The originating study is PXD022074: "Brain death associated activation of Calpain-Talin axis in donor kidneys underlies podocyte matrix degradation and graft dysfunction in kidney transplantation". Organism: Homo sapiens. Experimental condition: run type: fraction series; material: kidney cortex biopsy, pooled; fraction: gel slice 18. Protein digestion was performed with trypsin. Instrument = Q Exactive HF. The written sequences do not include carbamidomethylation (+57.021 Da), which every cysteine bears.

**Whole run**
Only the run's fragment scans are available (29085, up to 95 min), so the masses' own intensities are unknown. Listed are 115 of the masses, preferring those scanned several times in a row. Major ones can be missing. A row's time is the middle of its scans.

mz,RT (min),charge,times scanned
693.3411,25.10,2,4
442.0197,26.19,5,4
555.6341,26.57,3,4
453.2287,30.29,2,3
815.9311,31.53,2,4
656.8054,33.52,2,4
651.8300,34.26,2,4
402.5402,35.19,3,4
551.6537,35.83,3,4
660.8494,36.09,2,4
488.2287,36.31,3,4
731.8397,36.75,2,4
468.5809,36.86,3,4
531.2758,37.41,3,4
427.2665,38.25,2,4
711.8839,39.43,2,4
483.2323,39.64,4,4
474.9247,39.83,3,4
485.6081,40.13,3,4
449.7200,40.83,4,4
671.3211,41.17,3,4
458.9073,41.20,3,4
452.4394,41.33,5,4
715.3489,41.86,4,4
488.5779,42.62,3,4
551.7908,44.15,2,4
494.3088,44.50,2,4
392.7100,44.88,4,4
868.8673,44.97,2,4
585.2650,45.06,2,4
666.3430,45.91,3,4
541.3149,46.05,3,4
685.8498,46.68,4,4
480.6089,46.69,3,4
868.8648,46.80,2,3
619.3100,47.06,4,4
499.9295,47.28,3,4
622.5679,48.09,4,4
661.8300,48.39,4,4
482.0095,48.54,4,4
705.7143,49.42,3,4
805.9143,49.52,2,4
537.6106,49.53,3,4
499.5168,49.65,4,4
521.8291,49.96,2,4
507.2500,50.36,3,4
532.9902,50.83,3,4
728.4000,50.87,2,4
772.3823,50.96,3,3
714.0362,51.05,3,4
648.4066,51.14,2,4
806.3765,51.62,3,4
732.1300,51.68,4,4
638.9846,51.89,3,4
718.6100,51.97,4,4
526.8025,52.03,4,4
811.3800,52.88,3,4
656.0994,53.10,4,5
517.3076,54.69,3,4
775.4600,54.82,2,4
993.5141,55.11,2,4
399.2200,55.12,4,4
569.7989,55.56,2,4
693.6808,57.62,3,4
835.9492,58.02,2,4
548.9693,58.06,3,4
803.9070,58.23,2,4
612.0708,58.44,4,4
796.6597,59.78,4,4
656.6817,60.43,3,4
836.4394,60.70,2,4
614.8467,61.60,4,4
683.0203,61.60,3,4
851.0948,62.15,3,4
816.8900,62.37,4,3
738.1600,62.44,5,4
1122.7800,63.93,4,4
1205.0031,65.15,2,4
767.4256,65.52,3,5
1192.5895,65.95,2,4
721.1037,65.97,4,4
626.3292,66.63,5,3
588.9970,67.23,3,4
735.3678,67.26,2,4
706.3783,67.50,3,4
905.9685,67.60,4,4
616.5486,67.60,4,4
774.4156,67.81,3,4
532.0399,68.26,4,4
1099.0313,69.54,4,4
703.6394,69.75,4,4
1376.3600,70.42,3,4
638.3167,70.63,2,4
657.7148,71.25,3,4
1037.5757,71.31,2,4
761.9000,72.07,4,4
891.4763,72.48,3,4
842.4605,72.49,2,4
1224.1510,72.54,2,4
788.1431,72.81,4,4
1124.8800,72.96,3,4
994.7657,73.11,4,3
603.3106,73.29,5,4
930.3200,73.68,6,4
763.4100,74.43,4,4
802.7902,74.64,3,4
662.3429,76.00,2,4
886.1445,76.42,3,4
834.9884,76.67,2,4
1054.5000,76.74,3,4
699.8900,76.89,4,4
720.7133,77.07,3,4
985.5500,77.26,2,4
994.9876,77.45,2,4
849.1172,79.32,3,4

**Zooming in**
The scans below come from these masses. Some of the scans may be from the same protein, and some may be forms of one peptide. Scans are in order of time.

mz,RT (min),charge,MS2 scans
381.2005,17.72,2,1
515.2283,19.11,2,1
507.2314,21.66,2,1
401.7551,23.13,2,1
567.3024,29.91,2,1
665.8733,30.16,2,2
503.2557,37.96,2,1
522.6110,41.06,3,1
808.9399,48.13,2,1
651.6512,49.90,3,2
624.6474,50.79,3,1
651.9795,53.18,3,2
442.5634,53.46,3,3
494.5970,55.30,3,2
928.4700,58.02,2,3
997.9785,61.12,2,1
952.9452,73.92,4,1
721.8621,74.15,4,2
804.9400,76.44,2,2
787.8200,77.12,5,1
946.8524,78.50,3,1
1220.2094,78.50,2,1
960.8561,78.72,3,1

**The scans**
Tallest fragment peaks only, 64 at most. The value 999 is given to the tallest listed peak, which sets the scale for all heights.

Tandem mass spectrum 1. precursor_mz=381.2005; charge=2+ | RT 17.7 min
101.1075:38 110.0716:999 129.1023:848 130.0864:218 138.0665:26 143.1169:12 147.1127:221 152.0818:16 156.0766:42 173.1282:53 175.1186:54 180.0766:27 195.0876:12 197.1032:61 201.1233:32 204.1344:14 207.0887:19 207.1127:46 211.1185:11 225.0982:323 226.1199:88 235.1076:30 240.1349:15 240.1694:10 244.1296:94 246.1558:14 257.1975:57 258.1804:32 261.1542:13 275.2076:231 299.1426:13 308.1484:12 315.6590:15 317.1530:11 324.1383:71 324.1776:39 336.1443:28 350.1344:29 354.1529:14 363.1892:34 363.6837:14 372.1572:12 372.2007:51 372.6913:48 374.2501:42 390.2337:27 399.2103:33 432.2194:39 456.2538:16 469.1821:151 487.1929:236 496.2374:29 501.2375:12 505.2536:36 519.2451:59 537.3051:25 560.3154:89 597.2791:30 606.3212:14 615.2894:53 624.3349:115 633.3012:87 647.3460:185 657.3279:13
Fragment ions: {"101.1075": "immonium K", "110.0716": "immonium H", "129.1023": "y1-H2O", "130.0864": "y1-NH3", "147.1127": "y1", "204.1344": "y2", "244.1296": "y3-NH3", "261.1542": "y3", "299.1426": "b6-H2O++", "308.1484": "b6++", "372.2007": "precursor-H2O++", "372.6913": "precursor-NH3++", "597.2791": "b6-H2O", "606.3212": "y6-H2O", "615.2894": "b6", "624.3349": "y6"}
Rank 1: HVYTGGK
ID confidence: tentative
Close rivals: nothing close

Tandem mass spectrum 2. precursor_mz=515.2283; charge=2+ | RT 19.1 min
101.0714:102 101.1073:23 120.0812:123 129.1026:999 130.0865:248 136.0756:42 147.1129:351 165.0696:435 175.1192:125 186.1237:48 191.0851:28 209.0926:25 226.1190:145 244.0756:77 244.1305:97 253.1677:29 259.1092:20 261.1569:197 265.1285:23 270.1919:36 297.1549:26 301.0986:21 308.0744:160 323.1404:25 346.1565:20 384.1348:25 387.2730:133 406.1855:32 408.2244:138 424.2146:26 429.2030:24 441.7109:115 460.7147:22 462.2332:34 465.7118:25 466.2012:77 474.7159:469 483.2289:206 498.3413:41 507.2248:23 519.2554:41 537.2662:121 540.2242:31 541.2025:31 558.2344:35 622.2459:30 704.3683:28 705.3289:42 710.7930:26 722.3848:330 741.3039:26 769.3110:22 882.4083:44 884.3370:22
Fragment ions: {"101.1073": "immonium K", "120.0812": "immonium F", "129.1026": "y1-H2O", "130.0865": "y1-NH3", "147.1129": "y1", "244.0756": "b2-CH4SO", "244.1305": "y2-NH3", "261.1569": "y2", "301.0986": "b3-CH4SO", "308.0744": "b2", "346.1565": "int. CGK", "408.2244": "y3", "441.7109": "y7++", "462.2332": "int. GKEF", "483.2289": "precursor-CH4SO++", "519.2554": "y4-H2O", "537.2662": "y4", "558.2344": "b5-CH4SO", "704.3683": "y6-H2O", "722.3848": "y6", "741.3039": "a6", "769.3110": "b6", "882.4083": "y7"}
Rank 1: M(+15.99)CGKEFNK
ID confidence: confident
Close rivals: nothing close

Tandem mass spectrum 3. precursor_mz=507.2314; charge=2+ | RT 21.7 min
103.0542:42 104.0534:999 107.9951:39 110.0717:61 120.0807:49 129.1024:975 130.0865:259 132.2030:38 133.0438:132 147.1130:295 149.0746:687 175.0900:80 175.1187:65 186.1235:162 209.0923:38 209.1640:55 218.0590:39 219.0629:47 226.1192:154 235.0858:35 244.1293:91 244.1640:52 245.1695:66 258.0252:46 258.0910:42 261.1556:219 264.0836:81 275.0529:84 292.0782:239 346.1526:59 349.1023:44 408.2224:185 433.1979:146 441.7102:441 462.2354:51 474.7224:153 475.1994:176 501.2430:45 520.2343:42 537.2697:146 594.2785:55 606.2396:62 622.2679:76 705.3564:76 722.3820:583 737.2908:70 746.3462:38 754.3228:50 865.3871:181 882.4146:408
Compared with scan 2, this peptide measures about 15.99 Da lighter. The peaks in common include scan 2's y1, y2, y3, y4, y6, y7 and y7++. Moved by the same mass: scan 2's b2 to 292.0782.
Fragment ions: {"104.0534": "immonium M", "120.0807": "immonium F", "129.1024": "y1-H2O", "130.0865": "y1-NH3", "133.0438": "immonium C(cam)", "147.1130": "y1", "186.1235": "int. GK", "218.0590": "int. CG", "244.1293": "y2-NH3", "261.1556": "y2", "264.0836": "a2", "292.0782": "b2", "346.1526": "int. CGK", "349.1023": "b3", "408.2224": "y3", "433.1979": "y7-NH3++", "441.7102": "y7++", "462.2354": "int. GKEF", "475.1994": "int. CGKE", "520.2343": "y4-NH3", "537.2697": "y4", "606.2396": "b5", "705.3564": "y6-NH3", "722.3820": "y6", "865.3871": "y7-NH3", "882.4146": "y7"}
Rank 1: MCGKEFNK
ID confidence: confident
Close rivals: nothing close

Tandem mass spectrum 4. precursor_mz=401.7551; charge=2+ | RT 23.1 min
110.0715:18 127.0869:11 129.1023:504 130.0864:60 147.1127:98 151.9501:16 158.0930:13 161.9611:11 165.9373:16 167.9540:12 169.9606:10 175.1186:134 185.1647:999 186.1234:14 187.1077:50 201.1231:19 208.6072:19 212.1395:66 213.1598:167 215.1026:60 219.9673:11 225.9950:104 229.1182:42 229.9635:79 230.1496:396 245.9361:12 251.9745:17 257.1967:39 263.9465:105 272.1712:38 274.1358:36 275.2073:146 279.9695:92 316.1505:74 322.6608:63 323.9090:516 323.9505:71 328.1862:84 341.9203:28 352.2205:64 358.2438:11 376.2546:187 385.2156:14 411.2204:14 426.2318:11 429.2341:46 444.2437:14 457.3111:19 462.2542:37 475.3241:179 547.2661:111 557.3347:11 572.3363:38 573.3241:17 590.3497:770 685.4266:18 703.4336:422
Fragment ions: {"129.1023": "y1-H2O", "130.0864": "y1-NH3", "147.1127": "y1", "185.1647": "a2", "187.1077": "int. DV-CO", "201.1231": "int. VT", "212.1395": "int. TK-H2O", "213.1598": "b2", "215.1026": "int. DV", "229.1182": "int. LD", "230.1496": "int. TK", "257.1967": "y2-H2O", "275.2073": "y2", "316.1505": "int. DVT", "328.1862": "b3", "352.2205": "y6++", "358.2438": "y3-H2O", "376.2546": "y3", "429.2341": "int. LDVT", "444.2437": "int. DVTK", "457.3111": "y4-H2O", "475.3241": "y4", "572.3363": "y5-H2O", "573.3241": "y5-NH3", "590.3497": "y5", "685.4266": "y6-H2O", "703.4336": "y6"}
Rank 1: VLDVTKK
ID confidence: confident
Close rivals: nothing close

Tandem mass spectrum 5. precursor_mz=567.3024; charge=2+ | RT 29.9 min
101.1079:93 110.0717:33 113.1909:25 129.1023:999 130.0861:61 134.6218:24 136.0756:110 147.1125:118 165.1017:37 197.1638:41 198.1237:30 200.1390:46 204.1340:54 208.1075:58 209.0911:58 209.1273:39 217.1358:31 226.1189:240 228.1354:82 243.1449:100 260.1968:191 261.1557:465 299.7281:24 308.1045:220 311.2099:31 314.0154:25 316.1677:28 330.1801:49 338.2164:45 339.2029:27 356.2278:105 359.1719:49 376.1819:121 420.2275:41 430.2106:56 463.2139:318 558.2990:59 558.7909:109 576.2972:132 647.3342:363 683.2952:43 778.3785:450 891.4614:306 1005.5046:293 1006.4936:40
Fragment ions: {"101.1079": "a1", "129.1023": "y1-H2O", "130.0861": "y1-NH3", "147.1125": "y1", "200.1390": "int. NI-CO", "204.1340": "y2", "226.1189": "b2-NH3", "228.1354": "int. NI", "243.1449": "b2", "261.1557": "y3", "316.1677": "int. IMA", "338.2164": "b3-H2O", "339.2029": "b3-NH3", "356.2278": "b3", "359.1719": "int. NIM", "376.1819": "y4", "430.2106": "int. NIMA", "463.2139": "y5", "558.7909": "precursor-NH3++", "576.2972": "y6", "647.3342": "y7", "778.3785": "y8", "891.4614": "y9", "1005.5046": "y10"}
Rank 1: KNIMALSDGGK
ID confidence: confident
Close rivals: nothing close

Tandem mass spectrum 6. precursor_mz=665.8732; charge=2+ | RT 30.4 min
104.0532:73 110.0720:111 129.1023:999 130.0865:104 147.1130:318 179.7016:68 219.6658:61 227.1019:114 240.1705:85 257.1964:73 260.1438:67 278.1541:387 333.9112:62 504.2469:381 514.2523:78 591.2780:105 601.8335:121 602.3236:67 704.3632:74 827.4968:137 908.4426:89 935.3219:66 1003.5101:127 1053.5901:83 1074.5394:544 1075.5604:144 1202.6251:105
Fragment ions: {"104.0532": "immonium M", "129.1023": "y1-H2O", "130.0865": "y1-NH3", "147.1130": "y1", "227.1019": "int. PE", "240.1705": "b2-NH3", "257.1964": "b2", "260.1438": "y2-H2O", "278.1541": "y2", "504.2469": "y4", "591.2780": "y5", "704.3632": "y6", "827.4968": "b8", "1003.5101": "y9", "1053.5901": "b10", "1074.5394": "y10"}
Rank 1: KKAGLELSPEMK
ID confidence: confident
Close rivals: nothing close

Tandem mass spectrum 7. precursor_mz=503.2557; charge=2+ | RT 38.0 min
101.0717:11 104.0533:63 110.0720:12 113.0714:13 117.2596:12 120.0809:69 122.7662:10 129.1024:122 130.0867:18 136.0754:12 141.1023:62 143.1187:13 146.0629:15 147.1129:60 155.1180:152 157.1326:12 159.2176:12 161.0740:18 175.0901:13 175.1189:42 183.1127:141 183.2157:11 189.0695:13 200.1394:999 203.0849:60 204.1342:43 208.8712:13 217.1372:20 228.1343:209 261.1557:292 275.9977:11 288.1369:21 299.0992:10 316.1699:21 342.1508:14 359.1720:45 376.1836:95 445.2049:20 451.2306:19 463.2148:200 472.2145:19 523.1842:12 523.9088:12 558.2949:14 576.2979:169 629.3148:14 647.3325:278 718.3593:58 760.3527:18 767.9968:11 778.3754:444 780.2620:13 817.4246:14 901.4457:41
Compared with scan 5, the neutral mass is about 128.09 Da lighter. The peaks in common include that scan's y1, y2, y3, y4, y5, y6, y7 and y8. Moved by the same mass: that scan's b3 to 228.1343 (b2 here).
Fragment ions: {"104.0533": "immonium M", "129.1024": "y1-H2O", "130.0867": "y1-NH3", "147.1129": "y1", "175.0901": "int. MA-CO", "200.1394": "a2", "203.0849": "int. MA", "204.1342": "y2", "228.1343": "b2", "261.1557": "y3", "316.1699": "int. IMA", "342.1508": "b3-NH3", "359.1720": "b3", "376.1836": "y4", "445.2049": "y5-H2O", "463.2148": "y5", "576.2979": "y6", "647.3325": "y7", "778.3754": "y8"}
Rank 1: NIMALSDGGK
ID confidence: confident
Close rivals: nothing close

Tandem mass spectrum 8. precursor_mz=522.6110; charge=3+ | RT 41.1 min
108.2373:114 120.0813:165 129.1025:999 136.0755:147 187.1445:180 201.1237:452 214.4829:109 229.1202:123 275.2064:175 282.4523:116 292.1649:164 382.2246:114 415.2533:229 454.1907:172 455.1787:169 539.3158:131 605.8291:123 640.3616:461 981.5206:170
Fragment ions: {"129.1025": "y1-H2O", "136.0755": "immonium Y", "275.2064": "y2", "454.1907": "b4-H2O", "455.1787": "b4-NH3", "539.3158": "y4", "640.3616": "y5", "981.5206": "y8"}
Rank 1: QDLDINNITTYKK
ID confidence: fairly confident
Close rivals: nothing close

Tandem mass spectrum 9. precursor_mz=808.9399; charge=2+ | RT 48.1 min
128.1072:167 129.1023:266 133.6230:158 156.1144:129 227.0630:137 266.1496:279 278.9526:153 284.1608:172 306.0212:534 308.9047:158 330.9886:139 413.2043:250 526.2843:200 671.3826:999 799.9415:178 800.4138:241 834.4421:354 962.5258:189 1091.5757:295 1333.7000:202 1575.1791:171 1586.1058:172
Fragment ions: {"128.1072": "a1", "266.1496": "b2-H2O", "284.1608": "b2", "413.2043": "b3", "526.2843": "b4", "671.3826": "y6", "799.9415": "precursor-H2O++", "800.4138": "precursor-NH3++", "834.4421": "y7", "962.5258": "y8", "1091.5757": "y9", "1333.7000": "y11"}
Rank 1: (+42.01)-LQELEKYPGIQTR
ID confidence: fairly confident
Close rivals: nothing close

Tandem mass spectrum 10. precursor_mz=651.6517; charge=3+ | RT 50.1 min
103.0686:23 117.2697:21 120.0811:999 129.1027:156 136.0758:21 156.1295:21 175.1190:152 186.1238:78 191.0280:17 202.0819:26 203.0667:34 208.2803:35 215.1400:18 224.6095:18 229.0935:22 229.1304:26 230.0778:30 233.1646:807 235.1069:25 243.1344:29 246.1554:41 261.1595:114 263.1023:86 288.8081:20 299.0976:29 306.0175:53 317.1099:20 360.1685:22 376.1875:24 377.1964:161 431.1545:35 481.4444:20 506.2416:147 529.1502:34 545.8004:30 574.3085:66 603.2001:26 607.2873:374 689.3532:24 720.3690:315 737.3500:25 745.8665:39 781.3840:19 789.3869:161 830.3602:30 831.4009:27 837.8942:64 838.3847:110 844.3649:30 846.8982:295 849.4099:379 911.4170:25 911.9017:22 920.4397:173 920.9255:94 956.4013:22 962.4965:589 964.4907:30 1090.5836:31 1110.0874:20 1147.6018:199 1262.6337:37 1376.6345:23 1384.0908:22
Fragment ions: {"120.0811": "immonium F", "175.1190": "y1", "186.1238": "int. GK", "202.0819": "int. SN", "203.0667": "int. DS", "215.1400": "int. LT", "229.0935": "int. NN", "229.1304": "y2-NH3", "230.0778": "int. ND", "233.1646": "a2", "235.1069": "int. FD-CO", "243.1344": "int. LE", "246.1554": "y2", "261.1595": "b2", "263.1023": "int. FD", "299.0976": "int. DSN-H2O", "317.1099": "int. DSN", "360.1685": "y3-NH3", "376.1875": "b3", "377.1964": "y3", "431.1545": "int. DSNN", "506.2416": "y4", "545.8004": "y9++", "574.3085": "y10++", "607.2873": "y5", "720.3690": "y6", "737.3500": "y13-NH3++", "745.8665": "y13++", "789.3869": "y14++", "831.4009": "y7-H2O", "837.8942": "y15-H2O++", "838.3847": "y15-NH3++", "846.8982": "y15++", "849.4099": "y7", "911.4170": "y16-H2O++", "911.9017": "y16-NH3++", "920.4397": "y16++", "962.4965": "y8", "1090.5836": "y9", "1147.6018": "y10", "1262.6337": "y11"}
Rank 1: LFDSNNDGKLELTEMAR
ID confidence: confident
Close rivals: nothing close

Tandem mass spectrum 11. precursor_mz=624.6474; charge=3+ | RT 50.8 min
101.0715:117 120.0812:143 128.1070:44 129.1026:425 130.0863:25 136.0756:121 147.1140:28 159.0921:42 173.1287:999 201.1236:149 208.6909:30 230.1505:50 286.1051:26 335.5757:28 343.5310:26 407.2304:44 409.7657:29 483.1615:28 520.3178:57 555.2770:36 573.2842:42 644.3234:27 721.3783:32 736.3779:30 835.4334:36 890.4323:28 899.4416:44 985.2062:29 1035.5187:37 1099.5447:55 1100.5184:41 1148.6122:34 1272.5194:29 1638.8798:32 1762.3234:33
Fragment ions: {"129.1026": "y1-H2O", "130.0863": "y1-NH3", "136.0756": "immonium Y", "147.1140": "y1", "173.1287": "a2", "201.1236": "b2", "230.1505": "int. TK", "407.2304": "y3", "520.3178": "y4", "721.3783": "y12++", "736.3779": "y6", "899.4416": "y7", "1099.5447": "y9", "1148.6122": "y10-CH4SO"}
Rank 1: TVDDTKLAEYTDLM(+15.99)LK
ID confidence: confident
Close rivals: nothing close

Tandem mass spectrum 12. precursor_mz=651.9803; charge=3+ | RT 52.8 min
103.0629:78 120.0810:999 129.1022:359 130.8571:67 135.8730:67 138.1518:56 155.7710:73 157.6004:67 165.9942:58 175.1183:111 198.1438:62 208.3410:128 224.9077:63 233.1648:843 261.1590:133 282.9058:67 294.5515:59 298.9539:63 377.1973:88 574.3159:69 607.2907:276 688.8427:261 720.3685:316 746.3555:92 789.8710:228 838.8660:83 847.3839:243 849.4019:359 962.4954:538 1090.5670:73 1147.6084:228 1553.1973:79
Relative to scan 10, the neutral mass is about 0.99 Da heavier. Recurring here: that scan's b2, y1, y3, y5, y6, y7, y8 and y10. Moved by the same mass, divided by the ion's charge: that scan's y13++ to 746.3555, y14++ to 789.8710, y15++ to 847.3839.
Fragment ions: {"120.0810": "immonium F", "175.1183": "y1", "233.1648": "a2", "261.1590": "b2", "377.1973": "y3", "607.2907": "y5", "688.8427": "y12++", "720.3685": "y6", "746.3555": "y13++", "789.8710": "y14++", "838.8660": "y15-NH3++", "847.3839": "y15++", "849.4019": "y7", "962.4954": "y8", "1147.6084": "y10"}
Rank 1: LFDSN(+0.98)NDGKLELTEMAR
ID confidence: fairly confident
Close rivals: nothing close

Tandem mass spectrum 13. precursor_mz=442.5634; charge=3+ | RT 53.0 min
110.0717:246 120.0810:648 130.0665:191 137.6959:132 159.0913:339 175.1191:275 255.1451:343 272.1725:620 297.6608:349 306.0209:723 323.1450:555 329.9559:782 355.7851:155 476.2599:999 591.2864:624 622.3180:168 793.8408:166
Fragment ions: {"110.0717": "immonium H", "120.0810": "immonium F", "159.0913": "immonium W", "175.1191": "y1", "255.1451": "y2-NH3", "272.1725": "y2", "323.1450": "b3", "476.2599": "y4", "591.2864": "y5", "622.3180": "b5"}
Rank 1: GQHWLLDGFPR
ID confidence: confident
Close rivals: nothing close

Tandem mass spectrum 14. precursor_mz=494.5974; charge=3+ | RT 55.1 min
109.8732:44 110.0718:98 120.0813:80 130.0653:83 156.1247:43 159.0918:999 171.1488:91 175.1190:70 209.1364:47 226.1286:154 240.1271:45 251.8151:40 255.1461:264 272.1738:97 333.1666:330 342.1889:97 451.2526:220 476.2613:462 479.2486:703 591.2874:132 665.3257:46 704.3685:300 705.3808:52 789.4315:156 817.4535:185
Against scan 13, this peptide measures about 156.10 Da heavier. Recurring here: scan 13's y1, y2, y4 and y5. Moved by the same mass: that scan's b3 to 479.2486 (b4 here).
Fragment ions: {"110.0718": "immonium H", "120.0813": "immonium F", "159.0918": "immonium W", "175.1190": "y1", "240.1271": "b4++", "255.1461": "y2-NH3", "272.1738": "y2", "333.1666": "b5++", "342.1889": "b3", "451.2526": "a4", "476.2613": "y4", "479.2486": "b4", "591.2874": "y5", "665.3257": "b5", "704.3685": "y6", "817.4535": "y7"}
Rank 1: RGQHWLLDGFPR
ID confidence: confident
Close rivals: nothing close

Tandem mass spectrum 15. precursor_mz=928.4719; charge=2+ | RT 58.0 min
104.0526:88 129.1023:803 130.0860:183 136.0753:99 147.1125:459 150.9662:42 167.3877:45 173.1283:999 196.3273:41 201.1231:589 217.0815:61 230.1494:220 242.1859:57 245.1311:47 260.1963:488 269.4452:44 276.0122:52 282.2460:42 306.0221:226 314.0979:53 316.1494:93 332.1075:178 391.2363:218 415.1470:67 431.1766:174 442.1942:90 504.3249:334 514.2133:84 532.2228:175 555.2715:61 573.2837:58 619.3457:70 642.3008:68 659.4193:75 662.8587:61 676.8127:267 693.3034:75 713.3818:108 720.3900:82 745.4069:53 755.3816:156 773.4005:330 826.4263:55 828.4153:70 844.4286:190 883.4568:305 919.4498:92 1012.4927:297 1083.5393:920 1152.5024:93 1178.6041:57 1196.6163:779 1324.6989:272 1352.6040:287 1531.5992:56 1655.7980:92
Relative to scan 11, the neutral mass is about 15.99 Da lighter. Recurring here: that scan's b2 and y1. Moved by the same mass: that scan's y3 to 391.2363, y4 to 504.3249, y6 to 720.3900, y7 to 883.4568, y9 to 1083.5393.
Fragment ions: {"104.0526": "immonium M", "129.1023": "y1-H2O", "130.0860": "y1-NH3", "136.0753": "immonium Y", "147.1125": "y1", "173.1283": "a2", "201.1231": "b2", "217.0815": "int. DT", "230.1494": "int. TK", "242.1859": "y2-H2O", "245.1311": "int. LM", "260.1963": "y2", "314.0979": "int. DDT-H2O", "316.1494": "b3", "332.1075": "int. DDT", "391.2363": "y3", "431.1766": "b4", "504.3249": "y4", "514.2133": "b5-H2O", "532.2228": "b5", "619.3457": "y5", "642.3008": "b6-H2O", "662.8587": "y11++", "676.8127": "b12++", "713.3818": "y12++", "720.3900": "y6", "745.4069": "a7", "755.3816": "b7-H2O", "773.4005": "b7", "826.4263": "b8-H2O", "828.4153": "y14++", "844.4286": "b8", "883.4568": "y7", "919.4498": "precursor-H2O++", "1012.4927": "y8", "1083.5393": "y9", "1178.6041": "y10-H2O", "1196.6163": "y10", "1324.6989": "y11", "1352.6040": "b12", "1655.7980": "y14"}
Rank 1: TVDDTKLAEYTDLMLK
ID confidence: confident
Close rivals: nothing close

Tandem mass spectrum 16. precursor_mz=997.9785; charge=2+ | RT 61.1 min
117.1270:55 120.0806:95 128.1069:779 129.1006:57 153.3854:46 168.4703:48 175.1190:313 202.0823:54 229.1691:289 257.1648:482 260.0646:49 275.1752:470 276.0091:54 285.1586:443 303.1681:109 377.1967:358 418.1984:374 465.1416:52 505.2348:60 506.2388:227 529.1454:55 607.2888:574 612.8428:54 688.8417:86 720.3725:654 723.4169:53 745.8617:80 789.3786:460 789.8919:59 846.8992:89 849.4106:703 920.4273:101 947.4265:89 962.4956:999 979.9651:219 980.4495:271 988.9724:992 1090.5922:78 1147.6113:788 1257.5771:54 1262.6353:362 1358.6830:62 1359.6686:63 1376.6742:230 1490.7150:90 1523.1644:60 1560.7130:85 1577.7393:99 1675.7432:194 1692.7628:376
Against scan 10, this peptide measures about 42.01 Da heavier. The peaks in common include scan 10's y8, y9, y10, y11, y13++, y14++, y15++ and y16++. Moved by the same mass: scan 10's b2 to 303.1681, b3 to 418.1984.
Fragment ions: {"120.0806": "immonium F", "128.1069": "a1", "175.1190": "y1", "202.0823": "int. SN", "275.1752": "a2", "285.1586": "b2-H2O", "303.1681": "b2", "377.1967": "y3", "418.1984": "b3", "505.2348": "b4", "506.2388": "y4", "607.2888": "y5", "688.8417": "y12++", "720.3725": "y6", "745.8617": "y13++", "789.3786": "y14++", "846.8992": "y15++", "849.4106": "y7", "920.4273": "y16++", "962.4956": "y8", "988.9724": "precursor-H2O++", "1090.5922": "y9", "1147.6113": "y10", "1257.5771": "b11-H2O", "1262.6353": "y11", "1358.6830": "y12-H2O", "1359.6686": "y12-NH3", "1376.6742": "y12", "1490.7150": "y13", "1560.7130": "y14-NH3", "1577.7393": "y14", "1675.7432": "y15-NH3", "1692.7628": "y15"}
Rank 1: (+42.01)-LFDSNNDGKLELTEMAR
ID confidence: fairly confident
Close rivals: nothing close

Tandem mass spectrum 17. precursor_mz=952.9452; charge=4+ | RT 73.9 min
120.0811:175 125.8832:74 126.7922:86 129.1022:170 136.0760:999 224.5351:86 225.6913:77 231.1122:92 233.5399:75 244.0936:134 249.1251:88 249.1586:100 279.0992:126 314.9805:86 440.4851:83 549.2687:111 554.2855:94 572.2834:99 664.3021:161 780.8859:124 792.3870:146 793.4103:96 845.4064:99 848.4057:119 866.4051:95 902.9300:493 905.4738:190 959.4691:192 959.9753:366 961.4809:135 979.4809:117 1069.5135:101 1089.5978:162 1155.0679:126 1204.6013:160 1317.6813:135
Fragment ions: {"120.0811": "immonium F", "129.1022": "y1-H2O", "136.0760": "immonium Y", "244.0936": "int. DQ", "249.1251": "a2", "549.2687": "y4", "572.2834": "b5-H2O", "664.3021": "y5", "780.8859": "y13++", "792.3870": "y6", "845.4064": "y14++", "848.4057": "b7-H2O", "866.4051": "b7", "902.9300": "y15++", "905.4738": "y7", "959.4691": "y16++", "959.9753": "y16++ isotope", "961.4809": "b8-H2O", "979.4809": "b8", "1069.5135": "y18++", "1089.5978": "y9", "1155.0679": "y20++", "1204.6013": "y10", "1317.6813": "y11"}
Rank 1: EFNKAFELYDQDGNGYIDENELDALLKDLCEK
ID confidence: fairly confident
Close rivals: nothing close

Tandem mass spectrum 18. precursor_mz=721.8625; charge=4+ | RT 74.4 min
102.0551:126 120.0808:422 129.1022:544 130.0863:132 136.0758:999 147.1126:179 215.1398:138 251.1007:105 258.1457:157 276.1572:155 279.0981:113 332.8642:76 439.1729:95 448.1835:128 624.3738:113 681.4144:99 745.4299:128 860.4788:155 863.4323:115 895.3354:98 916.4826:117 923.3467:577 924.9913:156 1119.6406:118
Fragment ions: {"102.0551": "immonium E", "120.0808": "immonium F", "129.1022": "y1-H2O", "130.0863": "y1-NH3", "136.0758": "immonium Y", "147.1126": "y1", "251.1007": "a2", "258.1457": "y2-H2O", "276.1572": "y2", "279.0981": "b2", "624.3738": "y10++", "745.4299": "y12++", "860.4788": "y14++", "916.4826": "y15-NH3++", "923.3467": "b8", "924.9913": "y15++", "1119.6406": "y9"}
Rank 1: YDTDHSGFIETEELKNFLKDLLEK
ID confidence: fairly confident
Close rivals: nothing close

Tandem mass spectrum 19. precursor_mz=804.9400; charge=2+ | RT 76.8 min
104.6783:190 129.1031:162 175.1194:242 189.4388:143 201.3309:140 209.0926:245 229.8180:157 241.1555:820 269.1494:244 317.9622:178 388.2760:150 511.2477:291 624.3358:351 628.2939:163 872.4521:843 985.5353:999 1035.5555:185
Fragment ions: {"175.1194": "y1", "241.1555": "a2", "269.1494": "b2", "511.2477": "b4", "624.3358": "b5", "872.4521": "y7", "985.5353": "y8"}
Rank 1: (+26.02)-ELQNLIQELQQAR
ID confidence: tentative
Close rivals: nothing close

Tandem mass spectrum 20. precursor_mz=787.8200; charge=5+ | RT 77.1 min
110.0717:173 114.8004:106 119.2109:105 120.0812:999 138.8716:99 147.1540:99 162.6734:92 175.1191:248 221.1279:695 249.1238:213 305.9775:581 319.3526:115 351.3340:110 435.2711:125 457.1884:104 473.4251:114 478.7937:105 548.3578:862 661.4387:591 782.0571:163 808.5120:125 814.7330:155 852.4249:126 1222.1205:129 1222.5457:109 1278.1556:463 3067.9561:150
Fragment ions: {"110.0717": "immonium H", "120.0812": "immonium F", "175.1191": "y1", "221.1279": "a2", "249.1238": "b2", "435.2711": "y3", "548.3578": "y4", "661.4387": "y5", "808.5120": "y6", "1278.1556": "b23++"}
Rank 1: TFVDQYGQRDDGKIGIVELAHVLPTEENFLLLFR at M+2
ID confidence: tentative
Close rivals: nothing close

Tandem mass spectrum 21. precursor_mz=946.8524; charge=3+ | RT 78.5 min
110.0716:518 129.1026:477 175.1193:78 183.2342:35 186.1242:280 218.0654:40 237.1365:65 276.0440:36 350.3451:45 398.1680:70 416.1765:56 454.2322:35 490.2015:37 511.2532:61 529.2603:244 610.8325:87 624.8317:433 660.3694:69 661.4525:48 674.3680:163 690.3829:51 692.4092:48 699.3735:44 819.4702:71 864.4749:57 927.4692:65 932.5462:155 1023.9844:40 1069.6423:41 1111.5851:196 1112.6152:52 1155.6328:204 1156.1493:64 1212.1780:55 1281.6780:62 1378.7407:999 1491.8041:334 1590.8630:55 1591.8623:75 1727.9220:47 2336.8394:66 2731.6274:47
Fragment ions: {"110.0716": "immonium H", "175.1193": "y1", "186.1242": "int. GK", "398.1680": "b4-H2O", "416.1765": "b4", "511.2532": "b5-H2O", "529.2603": "b5", "624.8317": "b12++", "661.4525": "y5", "674.3680": "b13++", "699.3735": "b7", "864.4749": "y14++", "927.4692": "b9", "1111.5851": "b11", "1155.6328": "y20++", "1212.1780": "y21++", "1281.6780": "y10", "1378.7407": "y11", "1491.8041": "y12", "1590.8630": "y13", "1591.8623": "y13 isotope", "1727.9220": "y14"}
Rank 1: DDGKIGIVELAHVLPTEENFLLLFR
ID confidence: fairly confident
Close rivals: nothing close

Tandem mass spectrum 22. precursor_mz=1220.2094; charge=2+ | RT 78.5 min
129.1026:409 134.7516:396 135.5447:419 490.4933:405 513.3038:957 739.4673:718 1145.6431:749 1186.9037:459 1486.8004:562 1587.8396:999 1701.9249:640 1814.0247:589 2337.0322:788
Fragment ions: {"513.3038": "b5", "739.4673": "b7", "1145.6431": "y12", "1486.8004": "y16", "1587.8396": "y17", "1814.0247": "y19"}
Rank 1: LDGKVIILTAAAQGIGQAAALAFAR
ID confidence: fairly confident
Close rivals: nothing close

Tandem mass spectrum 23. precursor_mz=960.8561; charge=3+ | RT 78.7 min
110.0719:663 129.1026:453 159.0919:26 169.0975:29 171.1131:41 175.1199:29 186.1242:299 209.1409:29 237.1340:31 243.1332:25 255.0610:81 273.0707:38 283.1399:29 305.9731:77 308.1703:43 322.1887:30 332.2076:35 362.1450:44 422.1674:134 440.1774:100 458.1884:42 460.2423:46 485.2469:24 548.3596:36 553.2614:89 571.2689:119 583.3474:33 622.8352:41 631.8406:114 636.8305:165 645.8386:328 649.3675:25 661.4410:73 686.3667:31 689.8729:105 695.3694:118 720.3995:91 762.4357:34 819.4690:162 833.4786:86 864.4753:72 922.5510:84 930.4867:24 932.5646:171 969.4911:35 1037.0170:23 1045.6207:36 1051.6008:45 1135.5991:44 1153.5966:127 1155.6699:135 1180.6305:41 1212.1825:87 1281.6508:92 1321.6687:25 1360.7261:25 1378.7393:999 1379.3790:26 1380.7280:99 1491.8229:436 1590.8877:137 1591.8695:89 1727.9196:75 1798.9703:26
Fragment ions: {"110.0719": "immonium H", "171.1131": "int. IG", "175.1199": "y1", "186.1242": "int. GK", "209.1409": "int. HV-CO", "237.1340": "int. HV", "243.1332": "int. EL", "255.0610": "b2-H2O", "273.0707": "b2", "308.1703": "int. AHV", "322.1887": "y2", "440.1774": "b4-H2O", "458.1884": "b4", "485.2469": "b9++", "548.3596": "y4", "553.2614": "b5-H2O", "571.2689": "b5", "636.8305": "b12-H2O++", "645.8386": "b12++", "661.4410": "y5", "686.3667": "b13-H2O++", "689.8729": "y11++", "695.3694": "b13++", "864.4753": "y14++", "922.5510": "y7", "969.4911": "b9", "1037.0170": "b19++", "1051.6008": "y8", "1135.5991": "b11-H2O", "1153.5966": "b11", "1180.6305": "y9", "1212.1825": "y21++", "1360.7261": "y11-H2O", "1378.7393": "y11", "1491.8229": "y12", "1590.8877": "y13", "1727.9196": "y14", "1798.9703": "y15"}
Rank 1: (+42.01)-DDGKIGIVELAHVLPTEENFLLLFR
ID confidence: tentative
Close rivals: nothing close

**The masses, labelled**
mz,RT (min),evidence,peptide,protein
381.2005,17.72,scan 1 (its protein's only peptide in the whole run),HVYTGGK (only a guess),"TLE1 (or a close relative), if the peptide is right (rests on one peptide)"
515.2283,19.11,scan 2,M(+15.99)CGKEFNK,CALB1
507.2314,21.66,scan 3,MCGKEFNK,CALB1
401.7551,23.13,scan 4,VLDVTKK,BDH2 (or a close relative)
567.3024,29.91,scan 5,KNIMALSDGGK,CALB1
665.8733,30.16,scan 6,KKAGLELSPEMK,CALB1
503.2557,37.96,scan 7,NIMALSDGGK,CALB1
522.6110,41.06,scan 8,QDLDINNITTYKK,CALB1
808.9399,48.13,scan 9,(+42.01)-LQELEKYPGIQTR,BDH2
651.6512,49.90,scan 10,LFDSNNDGKLELTEMAR,CALB1
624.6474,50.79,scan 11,TVDDTKLAEYTDLM(+15.99)LK,CALB1
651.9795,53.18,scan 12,LFDSN(+0.98)NDGKLELTEMAR,CALB1
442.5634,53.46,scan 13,GQHWLLDGFPR,AK4
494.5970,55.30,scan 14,RGQHWLLDGFPR,AK4
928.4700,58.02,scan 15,TVDDTKLAEYTDLMLK,CALB1
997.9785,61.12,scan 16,(+42.01)-LFDSNNDGKLELTEMAR,CALB1
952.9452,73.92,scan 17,EFNKAFELYDQDGNGYIDENELDALLKDLCEK,CALB1
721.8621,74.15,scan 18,YDTDHSGFIETEELKNFLKDLLEK,CALB1
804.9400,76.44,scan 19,(+26.02)-ELQNLIQELQQAR (only a guess),"CALB1, if the peptide is right"
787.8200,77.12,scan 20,TFVDQYGQRDDGKIGIVELAHVLPTEENFLLLFR at M+2 (only a guess),"CALB1, if the peptide is right"
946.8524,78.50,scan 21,DDGKIGIVELAHVLPTEENFLLLFR,CALB1
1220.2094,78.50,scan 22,LDGKVIILTAAAQGIGQAAALAFAR,BDH2
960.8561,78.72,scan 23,(+42.01)-DDGKIGIVELAHVLPTEENFLLLFR (only a guess),"CALB1, if the peptide is right"

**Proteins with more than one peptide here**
- Scans 2, 3, 5, 6, 7, 8, 10, 11, 12, 15, 16, 17, 18 and 21: 10 peptides of Calbindin (CALB1, P05937). These scans cover residues 48-59, 69-93, 110-133, 137-169, 186-221 and 224-246 of its 261 residues. Scans 19, 20 and 23 may belong here too.
- Scans 4, 9 and 22: 3 peptides of Dehydrogenase/reductase SDR family member 6 (BDH2, Q9BUT1). These scans cover residues 4-28 and 43-62 of its 245 residues. 1 of the peptides could also come from a close relative.
- Scans 13 and 14: 2 peptides of Adenylate kinase 4, mitochondrial (AK4, P27144). These scans cover residues 81-92 of its 223 residues.